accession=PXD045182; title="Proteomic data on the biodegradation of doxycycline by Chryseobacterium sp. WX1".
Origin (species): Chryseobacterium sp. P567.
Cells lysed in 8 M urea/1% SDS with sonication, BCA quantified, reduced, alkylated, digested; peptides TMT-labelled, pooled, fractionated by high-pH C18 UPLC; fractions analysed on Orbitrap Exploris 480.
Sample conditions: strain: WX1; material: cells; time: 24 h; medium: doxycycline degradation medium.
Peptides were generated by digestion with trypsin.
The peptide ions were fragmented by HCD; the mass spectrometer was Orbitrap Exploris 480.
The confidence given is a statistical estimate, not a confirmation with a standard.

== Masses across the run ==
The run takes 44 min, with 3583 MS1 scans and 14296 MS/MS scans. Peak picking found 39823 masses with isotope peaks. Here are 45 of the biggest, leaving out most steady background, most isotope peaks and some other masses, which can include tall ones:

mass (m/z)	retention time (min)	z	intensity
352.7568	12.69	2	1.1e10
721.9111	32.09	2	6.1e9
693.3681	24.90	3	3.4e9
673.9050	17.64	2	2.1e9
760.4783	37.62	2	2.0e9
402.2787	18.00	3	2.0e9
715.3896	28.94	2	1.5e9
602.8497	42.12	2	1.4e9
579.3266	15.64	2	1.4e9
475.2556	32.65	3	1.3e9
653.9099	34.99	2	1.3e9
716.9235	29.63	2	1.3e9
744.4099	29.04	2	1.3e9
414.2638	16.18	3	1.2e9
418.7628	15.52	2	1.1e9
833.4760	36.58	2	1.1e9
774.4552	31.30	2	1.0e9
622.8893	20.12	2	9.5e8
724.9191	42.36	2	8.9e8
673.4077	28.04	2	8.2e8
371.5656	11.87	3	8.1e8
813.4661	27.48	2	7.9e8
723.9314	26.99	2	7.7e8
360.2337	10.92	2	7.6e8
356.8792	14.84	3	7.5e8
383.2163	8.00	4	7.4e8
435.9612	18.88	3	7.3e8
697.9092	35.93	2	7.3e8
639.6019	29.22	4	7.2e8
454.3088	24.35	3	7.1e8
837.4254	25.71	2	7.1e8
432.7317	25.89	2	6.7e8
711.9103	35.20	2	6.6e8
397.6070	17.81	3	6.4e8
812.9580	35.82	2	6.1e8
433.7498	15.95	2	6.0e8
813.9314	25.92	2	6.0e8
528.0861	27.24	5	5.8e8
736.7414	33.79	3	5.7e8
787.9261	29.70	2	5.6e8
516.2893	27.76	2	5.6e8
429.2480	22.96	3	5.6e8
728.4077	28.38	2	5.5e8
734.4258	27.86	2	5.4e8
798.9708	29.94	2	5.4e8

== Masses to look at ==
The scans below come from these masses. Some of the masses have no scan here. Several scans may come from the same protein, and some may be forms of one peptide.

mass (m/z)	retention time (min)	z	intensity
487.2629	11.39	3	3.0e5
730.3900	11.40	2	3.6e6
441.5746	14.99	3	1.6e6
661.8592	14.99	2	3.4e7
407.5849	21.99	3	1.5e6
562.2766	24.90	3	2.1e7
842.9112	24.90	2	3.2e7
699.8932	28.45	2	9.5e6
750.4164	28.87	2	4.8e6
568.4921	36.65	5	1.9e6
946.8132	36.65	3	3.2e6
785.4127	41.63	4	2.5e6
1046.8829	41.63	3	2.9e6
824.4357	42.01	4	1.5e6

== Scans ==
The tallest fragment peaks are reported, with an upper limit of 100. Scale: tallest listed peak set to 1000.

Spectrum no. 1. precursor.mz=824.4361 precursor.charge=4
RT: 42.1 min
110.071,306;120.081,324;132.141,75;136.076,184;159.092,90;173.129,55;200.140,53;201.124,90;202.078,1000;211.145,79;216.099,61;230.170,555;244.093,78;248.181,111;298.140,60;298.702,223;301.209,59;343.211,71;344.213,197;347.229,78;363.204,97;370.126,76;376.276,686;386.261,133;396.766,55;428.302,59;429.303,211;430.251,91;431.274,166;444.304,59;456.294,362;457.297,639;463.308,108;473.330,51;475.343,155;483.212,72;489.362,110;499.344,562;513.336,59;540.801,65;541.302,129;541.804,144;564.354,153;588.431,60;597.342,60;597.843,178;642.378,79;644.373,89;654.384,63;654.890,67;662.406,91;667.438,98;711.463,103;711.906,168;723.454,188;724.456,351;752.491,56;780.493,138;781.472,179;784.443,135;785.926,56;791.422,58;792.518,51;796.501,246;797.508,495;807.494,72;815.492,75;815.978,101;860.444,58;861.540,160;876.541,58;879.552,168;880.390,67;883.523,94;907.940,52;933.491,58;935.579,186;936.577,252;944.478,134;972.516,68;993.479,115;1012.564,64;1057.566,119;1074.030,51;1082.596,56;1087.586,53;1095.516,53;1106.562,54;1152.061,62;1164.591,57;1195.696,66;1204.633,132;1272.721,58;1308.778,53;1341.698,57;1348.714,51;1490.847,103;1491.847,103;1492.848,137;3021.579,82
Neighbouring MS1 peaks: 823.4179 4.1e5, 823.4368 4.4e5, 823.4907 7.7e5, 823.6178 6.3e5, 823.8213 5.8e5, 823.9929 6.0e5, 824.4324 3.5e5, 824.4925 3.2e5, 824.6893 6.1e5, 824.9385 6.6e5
Possible identities:
* [TMT6plex]-GVLPPVSILNEDQAQYHFLC[Carbamidomethyl]GYTSK[TMT6plex]: high, 99%
From: Phosphoenolpyruvate carboxykinase (ATP) (pckA, A0A411DR61, Chryseobacterium indologenes)
Fragment assignments: [(376.276, "y1+"), (463.308, "y2+"), (564.354, "y3+"), (784.443, "y5+"), (944.478, "y6+"), (1057.566, "y7+"), (1204.633, "y8+"), (1341.698, "y9+"), (1095.516, "y16++"), (1152.061, "y17++"), (386.261, "b2+"), (499.344, "b3+"), (792.518, "b6+"), (879.552, "b7+"), (907.940, "y13-NH3++"), (861.540, "b7-H2O+"), (110.071, "H immonium"), (120.081, "F immonium"), (136.076, "Y immonium"), (230.170, "intact tag")]

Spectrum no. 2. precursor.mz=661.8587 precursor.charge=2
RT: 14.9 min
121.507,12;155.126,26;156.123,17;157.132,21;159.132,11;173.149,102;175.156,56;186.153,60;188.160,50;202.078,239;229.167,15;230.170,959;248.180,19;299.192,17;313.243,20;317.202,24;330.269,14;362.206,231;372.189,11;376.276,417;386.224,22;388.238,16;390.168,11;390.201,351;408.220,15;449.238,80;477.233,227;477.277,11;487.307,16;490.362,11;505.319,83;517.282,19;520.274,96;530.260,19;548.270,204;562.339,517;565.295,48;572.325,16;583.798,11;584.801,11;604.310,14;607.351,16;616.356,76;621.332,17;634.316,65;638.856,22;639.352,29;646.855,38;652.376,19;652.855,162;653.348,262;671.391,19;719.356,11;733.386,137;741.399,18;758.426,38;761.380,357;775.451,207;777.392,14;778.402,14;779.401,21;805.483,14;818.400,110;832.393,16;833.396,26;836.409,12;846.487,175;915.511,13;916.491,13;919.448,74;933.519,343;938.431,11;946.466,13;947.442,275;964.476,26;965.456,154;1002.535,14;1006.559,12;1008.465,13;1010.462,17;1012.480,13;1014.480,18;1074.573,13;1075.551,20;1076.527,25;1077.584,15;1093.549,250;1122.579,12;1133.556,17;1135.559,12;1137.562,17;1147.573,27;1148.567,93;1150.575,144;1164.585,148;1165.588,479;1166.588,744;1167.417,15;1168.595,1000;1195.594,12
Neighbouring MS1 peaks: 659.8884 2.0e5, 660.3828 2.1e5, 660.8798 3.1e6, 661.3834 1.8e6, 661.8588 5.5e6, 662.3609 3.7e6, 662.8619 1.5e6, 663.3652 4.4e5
Possible identities:
* [TMT6plex]-C[Carbamidomethyl]SANVGEK[TMT6plex]: high, 99%
From: Phosphoenolpyruvate carboxykinase (ATP) (pckA, A0A411DR61, Chryseobacterium indologenes)
Fragment assignments: [(376.276, "y1+"), (505.319, "y2+"), (562.339, "y3+"), (775.451, "y5+"), (846.487, "y6+"), (933.519, "y7+"), (390.201, "b1+"), (477.233, "b2+"), (548.270, "b3+"), (761.380, "b5+"), (818.400, "b6+"), (947.442, "b7+"), (487.307, "y2-H2O+"), (758.426, "y5-NH3+"), (915.511, "y7-H2O+"), (916.491, "y7-NH3+"), (530.260, "b3-H2O+"), (362.206, "a1+"), (449.238, "a2+"), (520.274, "a3+"), (733.386, "a5+"), (919.448, "a7+"), (652.855, "prec-H2O++"), (653.348, "prec-NH3++"), (372.189, "int. SANV"), (230.170, "intact tag")]

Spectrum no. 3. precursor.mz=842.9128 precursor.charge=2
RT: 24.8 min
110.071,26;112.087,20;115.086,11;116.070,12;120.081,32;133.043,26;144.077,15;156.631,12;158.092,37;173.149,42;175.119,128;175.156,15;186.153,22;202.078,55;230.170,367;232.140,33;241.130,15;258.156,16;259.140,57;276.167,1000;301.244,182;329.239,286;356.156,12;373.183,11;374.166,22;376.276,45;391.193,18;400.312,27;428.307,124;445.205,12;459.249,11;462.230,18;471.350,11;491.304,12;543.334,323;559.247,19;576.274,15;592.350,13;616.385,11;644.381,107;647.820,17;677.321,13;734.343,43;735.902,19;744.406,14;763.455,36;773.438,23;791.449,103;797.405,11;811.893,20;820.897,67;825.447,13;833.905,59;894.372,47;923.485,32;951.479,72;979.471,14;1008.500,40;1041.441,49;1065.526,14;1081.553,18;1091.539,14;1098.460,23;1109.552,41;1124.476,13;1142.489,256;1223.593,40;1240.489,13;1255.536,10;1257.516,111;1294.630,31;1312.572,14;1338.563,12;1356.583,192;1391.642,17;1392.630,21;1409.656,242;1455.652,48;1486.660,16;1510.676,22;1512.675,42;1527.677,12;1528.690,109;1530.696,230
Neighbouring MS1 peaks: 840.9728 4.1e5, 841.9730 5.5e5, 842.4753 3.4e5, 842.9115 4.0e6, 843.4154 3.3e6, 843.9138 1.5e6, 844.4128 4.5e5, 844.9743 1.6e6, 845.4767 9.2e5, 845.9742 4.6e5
Possible identities:
* [TMT6plex]-VVDTFC[Carbamidomethyl]GTNADTR: high, 99%
From: Phosphoenolpyruvate carboxykinase (ATP) (pckA, A0A411DR61, Chryseobacterium indologenes)
Fragment assignments: [(175.119, "y1+"), (276.167, "y2+"), (391.193, "y3+"), (462.230, "y4+"), (576.274, "y5+"), (677.321, "y6+"), (734.343, "y7+"), (894.372, "y8+"), (1041.441, "y9+"), (1142.489, "y10+"), (1257.516, "y11+"), (1356.583, "y12+"), (329.239, "b1+"), (428.307, "b2+"), (543.334, "b3+"), (644.381, "b4+"), (791.449, "b5+"), (951.479, "b6+"), (1008.500, "b7+"), (1109.552, "b8+"), (1223.593, "b9+"), (1294.630, "b10+"), (1409.656, "b11+"), (158.092, "y1-NH3+"), (258.156, "y2-H2O+"), (259.140, "y2-NH3+"), (373.183, "y3-H2O+"), (374.166, "y3-NH3+"), (445.205, "y4-NH3+"), (559.247, "y5-NH3+"), (1124.476, "y10-H2O+"), (1240.489, "y11-NH3+"), (1338.563, "y12-H2O+"), (773.438, "b5-H2O+"), (1091.539, "b8-H2O+"), (1391.642, "b11-H2O+"), (1392.630, "b11-NH3+"), (301.244, "a1+"), (400.312, "a2+"), (616.385, "a4+"), (763.455, "a5+"), (923.485, "a6+"), (1081.553, "a8+"), (833.905, "prec-H2O++"), (112.087, "R-NH3 immonium"), (120.081, "F immonium"), (133.043, "C(cam) immonium"), (230.170, "intact tag")]

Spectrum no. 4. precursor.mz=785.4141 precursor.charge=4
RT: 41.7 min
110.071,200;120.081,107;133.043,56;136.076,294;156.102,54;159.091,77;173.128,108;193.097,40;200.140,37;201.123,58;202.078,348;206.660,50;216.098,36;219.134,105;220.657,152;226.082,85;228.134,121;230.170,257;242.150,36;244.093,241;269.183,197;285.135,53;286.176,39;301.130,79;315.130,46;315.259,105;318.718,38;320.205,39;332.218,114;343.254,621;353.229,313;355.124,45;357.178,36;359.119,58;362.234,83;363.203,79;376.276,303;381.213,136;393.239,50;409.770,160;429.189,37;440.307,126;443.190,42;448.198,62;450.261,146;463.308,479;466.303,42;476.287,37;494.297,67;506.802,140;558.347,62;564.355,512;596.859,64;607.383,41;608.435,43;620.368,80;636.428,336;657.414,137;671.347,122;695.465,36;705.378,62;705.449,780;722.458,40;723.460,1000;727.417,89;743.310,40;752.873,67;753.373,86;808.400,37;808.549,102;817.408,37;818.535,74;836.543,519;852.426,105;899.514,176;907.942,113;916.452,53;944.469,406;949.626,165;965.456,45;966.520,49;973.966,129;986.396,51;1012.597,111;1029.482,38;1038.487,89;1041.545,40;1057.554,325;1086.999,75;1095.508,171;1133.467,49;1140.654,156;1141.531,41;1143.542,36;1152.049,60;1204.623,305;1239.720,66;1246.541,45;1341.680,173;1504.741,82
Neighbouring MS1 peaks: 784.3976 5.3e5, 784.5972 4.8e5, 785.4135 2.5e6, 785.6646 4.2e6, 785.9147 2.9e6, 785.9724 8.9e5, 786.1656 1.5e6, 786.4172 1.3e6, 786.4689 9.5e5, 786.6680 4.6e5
Relative to scan 1, the neutral mass is about 156.09 Da lighter. Recurring here: that scan's y2+, y3+, y6+, y7+, y8+, y9+, y16++ and y17++. Moved by the same mass: that scan's b3+ to 343.254 (b1+ here), b6+ to 636.428 (b4+ here), b7+ to 723.460 (b5+ here).
Possible identities:
* [TMT6plex]-LPPVSILNEDQAQYHFLC[Carbamidomethyl]GYTSK[TMT6plex]: high, 99%
From: Phosphoenolpyruvate carboxykinase (ATP) (pckA, A0A411DR61, Chryseobacterium indologenes)
Fragment assignments: [(376.276, "y1+"), (463.308, "y2+"), (564.355, "y3+"), (727.417, "y4+"), (944.469, "y6+"), (1057.554, "y7+"), (1204.623, "y8+"), (1341.680, "y9+"), (671.347, "y9++"), (1504.741, "y10+"), (752.873, "y10++"), (852.426, "y12++"), (916.452, "y13++"), (973.966, "y14++"), (1038.487, "y15++"), (1095.508, "y16++"), (1152.049, "y17++"), (343.254, "b1+"), (440.307, "b2+"), (636.428, "b4+"), (723.460, "b5+"), (836.543, "b6+"), (949.626, "b7+"), (1041.545, "b16++"), (907.942, "y13-NH3++"), (965.456, "y14-NH3++"), (1029.482, "y15-H2O++"), (1086.999, "y16-NH3++"), (1143.542, "y17-NH3++"), (705.449, "b5-H2O+"), (818.535, "b6-H2O+"), (315.259, "a1+"), (608.435, "a4+"), (695.465, "a5+"), (808.549, "a6+"), (173.128, "int. SI-CO"), (200.140, "int. LN-CO"), (201.123, "int. SI"), (216.098, "int. NE-CO"), (226.082, "int. NE-H2O"), (228.134, "int. LN"), (244.093, "int. NE"), (285.135, "int. HF"), (301.130, "int. YH"), (315.130, "int. DQA"), (357.178, "int. LNE"), (359.119, "int. NED"), (381.213, "int. PPVS"), (429.189, "int. QYH"), (443.190, "int. DQAQ"), (448.198, "int. YHF"), (494.297, "int. PPVSI"), (607.383, "int. PPVSIL"), (110.071, "H immonium"), (120.081, "F immonium"), (133.043, "C(cam) immonium"), (136.076, "Y immonium"), (230.170, "intact tag"), (753.373, "y10++ isotope")]

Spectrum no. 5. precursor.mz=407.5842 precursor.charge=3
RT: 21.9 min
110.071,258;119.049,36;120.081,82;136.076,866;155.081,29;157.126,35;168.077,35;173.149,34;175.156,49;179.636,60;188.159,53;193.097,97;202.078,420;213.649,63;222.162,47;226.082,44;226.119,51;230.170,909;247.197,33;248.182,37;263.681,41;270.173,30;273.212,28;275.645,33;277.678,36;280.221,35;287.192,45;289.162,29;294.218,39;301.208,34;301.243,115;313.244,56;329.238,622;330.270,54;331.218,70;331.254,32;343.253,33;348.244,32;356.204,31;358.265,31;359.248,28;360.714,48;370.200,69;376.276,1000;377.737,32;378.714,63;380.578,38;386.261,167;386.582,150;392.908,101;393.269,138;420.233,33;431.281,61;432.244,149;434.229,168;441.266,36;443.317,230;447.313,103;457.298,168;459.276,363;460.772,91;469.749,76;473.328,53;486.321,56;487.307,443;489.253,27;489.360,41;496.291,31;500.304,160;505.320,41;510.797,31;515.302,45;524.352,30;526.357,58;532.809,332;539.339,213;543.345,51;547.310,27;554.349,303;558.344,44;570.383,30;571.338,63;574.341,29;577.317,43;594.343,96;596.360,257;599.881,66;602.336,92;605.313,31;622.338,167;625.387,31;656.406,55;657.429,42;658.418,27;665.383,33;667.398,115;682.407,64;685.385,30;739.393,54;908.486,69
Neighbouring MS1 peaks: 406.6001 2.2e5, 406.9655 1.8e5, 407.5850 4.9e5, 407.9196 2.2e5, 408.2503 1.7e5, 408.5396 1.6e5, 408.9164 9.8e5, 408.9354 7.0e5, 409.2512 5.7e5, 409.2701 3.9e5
Possible identities:
* [TMT6plex]-VPQAGYK[TMT6plex]: medium, 75%
* anything else: very low, 25%
From: UDP-N-acetylglucosamine--N-acetylmuramyl-(pentapeptide) pyrophosphoryl-undecaprenol N-acetylglucosamine transferase (murG, A0A411DSB8, Chryseobacterium indologenes), if the peptide is right
Fragment assignments: [(376.276, "y1+"), (539.339, "y2+"), (270.173, "y2++"), (596.360, "y3+"), (667.398, "y4+"), (329.238, "b1+"), (554.349, "b3+"), (625.387, "b4+"), (682.407, "b5+"), (358.265, "y1-H2O+"), (359.248, "y1-NH3+"), (665.383, "b5-NH3+"), (301.243, "a1+"), (526.357, "a3+"), (136.076, "Y immonium"), (230.170, "intact tag")]

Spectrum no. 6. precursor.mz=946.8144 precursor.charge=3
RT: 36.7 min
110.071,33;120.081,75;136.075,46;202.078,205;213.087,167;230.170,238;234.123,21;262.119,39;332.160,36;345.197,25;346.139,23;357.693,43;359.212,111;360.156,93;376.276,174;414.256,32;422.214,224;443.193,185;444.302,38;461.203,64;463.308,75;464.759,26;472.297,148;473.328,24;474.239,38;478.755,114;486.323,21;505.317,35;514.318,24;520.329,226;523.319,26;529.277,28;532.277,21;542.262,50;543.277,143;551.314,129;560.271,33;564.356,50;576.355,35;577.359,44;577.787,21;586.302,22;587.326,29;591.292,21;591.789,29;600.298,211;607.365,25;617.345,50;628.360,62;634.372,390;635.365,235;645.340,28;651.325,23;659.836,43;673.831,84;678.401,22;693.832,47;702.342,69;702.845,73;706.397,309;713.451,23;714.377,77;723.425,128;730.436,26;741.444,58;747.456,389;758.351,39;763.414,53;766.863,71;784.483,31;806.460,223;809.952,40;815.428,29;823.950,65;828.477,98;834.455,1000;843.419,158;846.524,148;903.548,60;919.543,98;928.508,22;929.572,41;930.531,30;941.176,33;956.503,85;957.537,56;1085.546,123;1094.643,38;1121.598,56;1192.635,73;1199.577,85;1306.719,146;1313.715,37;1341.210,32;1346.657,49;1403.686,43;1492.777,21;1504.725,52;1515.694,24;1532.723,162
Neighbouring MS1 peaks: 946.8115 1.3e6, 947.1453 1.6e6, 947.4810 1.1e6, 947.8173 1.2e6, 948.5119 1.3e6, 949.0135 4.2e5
Possible identities:
* [TMT6plex]-PSHYELENFGEPDFTVINGSK[TMT6plex]: high, 99%
From: Phosphoenolpyruvate carboxykinase (ATP) (pckA, A0A411DR61, Chryseobacterium indologenes)
Fragment assignments: [(376.276, "y1+"), (463.308, "y2+"), (520.329, "y3+"), (634.372, "y4+"), (747.456, "y5+"), (846.524, "y6+"), (1094.643, "y8+"), (1306.719, "y10+"), (1492.777, "y12+"), (414.256, "b2+"), (551.314, "b3+"), (714.377, "b4+"), (357.693, "b4++"), (843.419, "b5+"), (422.214, "b5++"), (956.503, "b6+"), (478.755, "b6++"), (1085.546, "b7+"), (543.277, "b7++"), (600.298, "b8++"), (1346.657, "b9+"), (673.831, "b9++"), (1403.686, "b10+"), (702.342, "b10++"), (1532.723, "b11+"), (766.863, "b11++"), (617.345, "y4-NH3+"), (730.436, "y5-NH3+"), (1192.635, "y9-NH3+"), (591.292, "b8-H2O++"), (591.789, "b8-NH3++"), (693.832, "b10-NH3++"), (1515.694, "b11-NH3+"), (758.351, "b11-NH3++"), (523.319, "a3+"), (815.428, "a5+"), (928.508, "a6+"), (1504.725, "a11+"), (213.087, "int. PD"), (234.123, "int. NF-CO"), (262.119, "int. NF"), (360.156, "int. PDF"), (461.203, "int. PDFT"), (560.271, "int. PDFTV"), (110.071, "H immonium"), (120.081, "F immonium"), (136.075, "Y immonium"), (230.170, "intact tag"), (702.845, "b10++ isotope")]

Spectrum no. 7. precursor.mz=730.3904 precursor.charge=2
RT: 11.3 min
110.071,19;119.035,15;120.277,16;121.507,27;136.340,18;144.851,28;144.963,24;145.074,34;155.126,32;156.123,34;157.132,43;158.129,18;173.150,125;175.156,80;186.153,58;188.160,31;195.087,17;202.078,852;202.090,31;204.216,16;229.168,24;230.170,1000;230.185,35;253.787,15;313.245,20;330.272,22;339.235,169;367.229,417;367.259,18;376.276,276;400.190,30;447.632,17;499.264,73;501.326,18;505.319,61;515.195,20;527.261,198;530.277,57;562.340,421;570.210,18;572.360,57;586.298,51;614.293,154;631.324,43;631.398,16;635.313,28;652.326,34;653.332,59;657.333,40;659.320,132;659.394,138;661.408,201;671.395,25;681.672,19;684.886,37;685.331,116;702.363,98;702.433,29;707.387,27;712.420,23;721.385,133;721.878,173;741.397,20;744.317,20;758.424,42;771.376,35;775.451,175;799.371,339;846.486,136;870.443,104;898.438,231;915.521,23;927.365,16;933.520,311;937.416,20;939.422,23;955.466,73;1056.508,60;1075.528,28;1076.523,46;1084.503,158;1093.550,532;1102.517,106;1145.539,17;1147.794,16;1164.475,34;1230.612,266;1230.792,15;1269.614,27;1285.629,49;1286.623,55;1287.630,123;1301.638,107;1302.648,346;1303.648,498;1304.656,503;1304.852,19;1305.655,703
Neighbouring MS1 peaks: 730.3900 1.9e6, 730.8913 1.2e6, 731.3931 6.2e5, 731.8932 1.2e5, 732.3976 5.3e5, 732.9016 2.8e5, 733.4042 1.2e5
Relative to scan 2, the neutral mass is about 137.06 Da heavier. The peaks in common include that scan's y1+, y2+, y3+, y5+, y6+ and y7+. Shifted by that mass: scan 2's b1+ to 527.261 (b2+ here), b2+ to 614.293 (b3+ here), b3+ to 685.331 (b4+ here), b5+ to 898.438 (b6+ here), b6+ to 955.466 (b7+ here).
Possible identities:
* [TMT6plex]-HC[Carbamidomethyl]SANVGEK[TMT6plex]: high, 99%
From: Phosphoenolpyruvate carboxykinase (ATP) (pckA, A0A411DR61, Chryseobacterium indologenes)
Fragment assignments: [(376.276, "y1+"), (505.319, "y2+"), (562.340, "y3+"), (661.408, "y4+"), (775.451, "y5+"), (846.486, "y6+"), (933.520, "y7+"), (1093.550, "y8+"), (367.229, "b1+"), (527.261, "b2+"), (614.293, "b3+"), (685.331, "b4+"), (799.371, "b5+"), (400.190, "b5++"), (898.438, "b6+"), (955.466, "b7+"), (1084.503, "b8+"), (758.424, "y5-NH3+"), (1076.523, "y8-NH3+"), (339.235, "a1+"), (499.264, "a2+"), (586.298, "a3+"), (657.333, "a4+"), (771.376, "a5+"), (870.443, "a6+"), (1056.508, "a8+"), (721.385, "prec-H2O++"), (721.878, "prec-NH3++"), (110.071, "H immonium"), (230.170, "intact tag")]

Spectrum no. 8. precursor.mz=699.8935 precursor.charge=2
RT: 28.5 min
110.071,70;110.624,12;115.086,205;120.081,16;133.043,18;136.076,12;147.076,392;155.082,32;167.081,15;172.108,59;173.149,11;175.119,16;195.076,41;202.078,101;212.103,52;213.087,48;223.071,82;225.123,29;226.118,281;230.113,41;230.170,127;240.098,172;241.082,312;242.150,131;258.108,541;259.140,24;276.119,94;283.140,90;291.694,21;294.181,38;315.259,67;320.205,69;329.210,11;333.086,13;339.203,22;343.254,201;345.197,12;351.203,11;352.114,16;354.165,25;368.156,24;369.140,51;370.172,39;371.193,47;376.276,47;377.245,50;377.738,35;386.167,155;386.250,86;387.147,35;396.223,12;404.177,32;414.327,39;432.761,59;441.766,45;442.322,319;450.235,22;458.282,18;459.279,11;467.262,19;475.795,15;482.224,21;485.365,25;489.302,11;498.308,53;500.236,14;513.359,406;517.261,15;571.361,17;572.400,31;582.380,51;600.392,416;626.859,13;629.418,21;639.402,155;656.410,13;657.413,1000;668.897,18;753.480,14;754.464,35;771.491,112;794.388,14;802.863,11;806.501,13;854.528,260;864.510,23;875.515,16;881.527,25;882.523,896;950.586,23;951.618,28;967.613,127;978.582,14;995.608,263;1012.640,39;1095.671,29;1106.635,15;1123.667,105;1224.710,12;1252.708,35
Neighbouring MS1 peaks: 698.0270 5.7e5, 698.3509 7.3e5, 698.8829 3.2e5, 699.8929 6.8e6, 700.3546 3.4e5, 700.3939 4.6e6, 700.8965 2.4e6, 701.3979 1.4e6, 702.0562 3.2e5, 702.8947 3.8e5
Possible identities:
* [TMT6plex]-LVASGPQLQEQ: high, 99%
From: Phosphoenolpyruvate carboxykinase (ATP) (pckA, A0A411DR61, Chryseobacterium indologenes)
Fragment assignments: [(147.076, "y1+"), (276.119, "y2+"), (404.177, "y3+"), (517.261, "y4+"), (343.254, "b1+"), (442.322, "b2+"), (513.359, "b3+"), (600.392, "b4+"), (657.413, "b5+"), (754.464, "b6+"), (882.523, "b7+"), (995.608, "b8+"), (1123.667, "b9+"), (1252.708, "b10+"), (258.108, "y2-H2O+"), (386.167, "y3-H2O+"), (387.147, "y3-NH3+"), (500.236, "y4-NH3+"), (582.380, "b4-H2O+"), (639.402, "b5-H2O+"), (864.510, "b7-H2O+"), (978.582, "b8-NH3+"), (1106.635, "b9-NH3+"), (315.259, "a1+"), (414.327, "a2+"), (485.365, "a3+"), (572.400, "a4+"), (629.418, "a5+"), (854.528, "a7+"), (967.613, "a8+"), (1095.671, "a9+"), (1224.710, "a10+"), (155.082, "int. GP"), (226.118, "int. PQ"), (242.150, "int. QL"), (283.140, "int. GPQ"), (339.203, "int. PQL"), (370.172, "int. SGPQ"), (371.193, "int. LQE"), (396.223, "int. GPQL"), (467.262, "int. PQLQ"), (230.170, "intact tag")]

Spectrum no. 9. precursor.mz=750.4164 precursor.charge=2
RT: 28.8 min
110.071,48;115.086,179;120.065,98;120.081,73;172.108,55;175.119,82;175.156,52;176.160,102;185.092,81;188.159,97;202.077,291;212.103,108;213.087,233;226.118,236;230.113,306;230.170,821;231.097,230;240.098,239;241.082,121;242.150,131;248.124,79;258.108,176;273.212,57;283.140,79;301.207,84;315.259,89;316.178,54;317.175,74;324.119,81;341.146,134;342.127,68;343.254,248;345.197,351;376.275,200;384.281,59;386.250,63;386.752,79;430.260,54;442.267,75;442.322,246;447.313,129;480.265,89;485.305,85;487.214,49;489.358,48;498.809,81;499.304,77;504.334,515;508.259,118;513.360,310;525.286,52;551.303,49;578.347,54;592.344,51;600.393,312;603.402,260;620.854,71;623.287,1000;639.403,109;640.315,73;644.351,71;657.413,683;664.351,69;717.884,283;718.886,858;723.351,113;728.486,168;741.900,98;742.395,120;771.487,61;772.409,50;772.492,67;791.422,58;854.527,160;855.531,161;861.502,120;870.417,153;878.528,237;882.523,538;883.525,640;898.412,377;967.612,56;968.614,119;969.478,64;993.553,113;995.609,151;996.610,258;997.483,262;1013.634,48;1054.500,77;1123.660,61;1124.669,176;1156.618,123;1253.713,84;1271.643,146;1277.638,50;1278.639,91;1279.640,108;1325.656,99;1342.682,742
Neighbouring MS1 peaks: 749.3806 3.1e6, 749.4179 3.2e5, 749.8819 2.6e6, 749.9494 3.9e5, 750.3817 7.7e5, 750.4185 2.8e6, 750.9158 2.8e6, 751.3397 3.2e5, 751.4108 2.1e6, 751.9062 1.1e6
Compared with scan 8, the neutral mass is about 101.05 Da heavier. The peaks in common include that scan's b1+, b2+, b3+, b4+, b5+, b7+, b8+ and b9+. Moved by the same mass: that scan's y1+ to 248.124 (y2+ here).
Possible identities:
* [TMT6plex]-LVASGPQLQEQT: high, 99%
From: Phosphoenolpyruvate carboxykinase (ATP) (pckA, A0A411DR61, Chryseobacterium indologenes)
Fragment assignments: [(120.065, "y1+"), (248.124, "y2+"), (343.254, "b1+"), (442.322, "b2+"), (513.360, "b3+"), (600.393, "b4+"), (657.413, "b5+"), (882.523, "b7+"), (995.609, "b8+"), (1123.660, "b9+"), (230.113, "y2-H2O+"), (231.097, "y2-NH3+"), (487.214, "y4-H2O+"), (639.403, "b5-H2O+"), (315.259, "a1+"), (854.527, "a7+"), (967.612, "a8+"), (741.900, "prec-NH3++"), (283.140, "int. GPQ"), (230.170, "intact tag"), (742.395, "prec-NH3++ isotope"), (855.531, "a7+ isotope")]

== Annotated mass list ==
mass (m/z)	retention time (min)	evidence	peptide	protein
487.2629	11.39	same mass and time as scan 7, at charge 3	[TMT6plex]-HC[Carbamidomethyl]SANVGEK[TMT6plex]	pckA
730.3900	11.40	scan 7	[TMT6plex]-HC[Carbamidomethyl]SANVGEK[TMT6plex]	pckA
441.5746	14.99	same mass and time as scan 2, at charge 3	[TMT6plex]-C[Carbamidomethyl]SANVGEK[TMT6plex]	pckA
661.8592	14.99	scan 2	[TMT6plex]-C[Carbamidomethyl]SANVGEK[TMT6plex]	pckA
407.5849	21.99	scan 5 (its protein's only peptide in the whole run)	[TMT6plex]-VPQAGYK[TMT6plex] (uncertain)	murG, if the peptide is right (rests on one peptide)
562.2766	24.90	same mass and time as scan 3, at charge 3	[TMT6plex]-VVDTFC[Carbamidomethyl]GTNADTR	pckA
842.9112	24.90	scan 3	[TMT6plex]-VVDTFC[Carbamidomethyl]GTNADTR	pckA
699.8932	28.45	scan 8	[TMT6plex]-LVASGPQLQEQ	pckA
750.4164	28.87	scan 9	[TMT6plex]-LVASGPQLQEQT	pckA
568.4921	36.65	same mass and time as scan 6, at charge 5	[TMT6plex]-PSHYELENFGEPDFTVINGSK[TMT6plex]	pckA
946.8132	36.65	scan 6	[TMT6plex]-PSHYELENFGEPDFTVINGSK[TMT6plex]	pckA
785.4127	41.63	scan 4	[TMT6plex]-LPPVSILNEDQAQYHFLC[Carbamidomethyl]GYTSK[TMT6plex]	pckA
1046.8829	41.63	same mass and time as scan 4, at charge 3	[TMT6plex]-LPPVSILNEDQAQYHFLC[Carbamidomethyl]GYTSK[TMT6plex]	pckA
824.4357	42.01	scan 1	[TMT6plex]-GVLPPVSILNEDQAQYHFLC[Carbamidomethyl]GYTSK[TMT6plex]	pckA

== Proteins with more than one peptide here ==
- Scans 1, 2, 3, 4, 6, 7, 8 and 9: 8 peptides of Phosphoenolpyruvate carboxykinase (ATP) (pckA, A0A411DR61, Chryseobacterium indologenes). These scans cover residues 114-126, 149-169, 227-235, 359-383 and 526-537 of its 538 residues.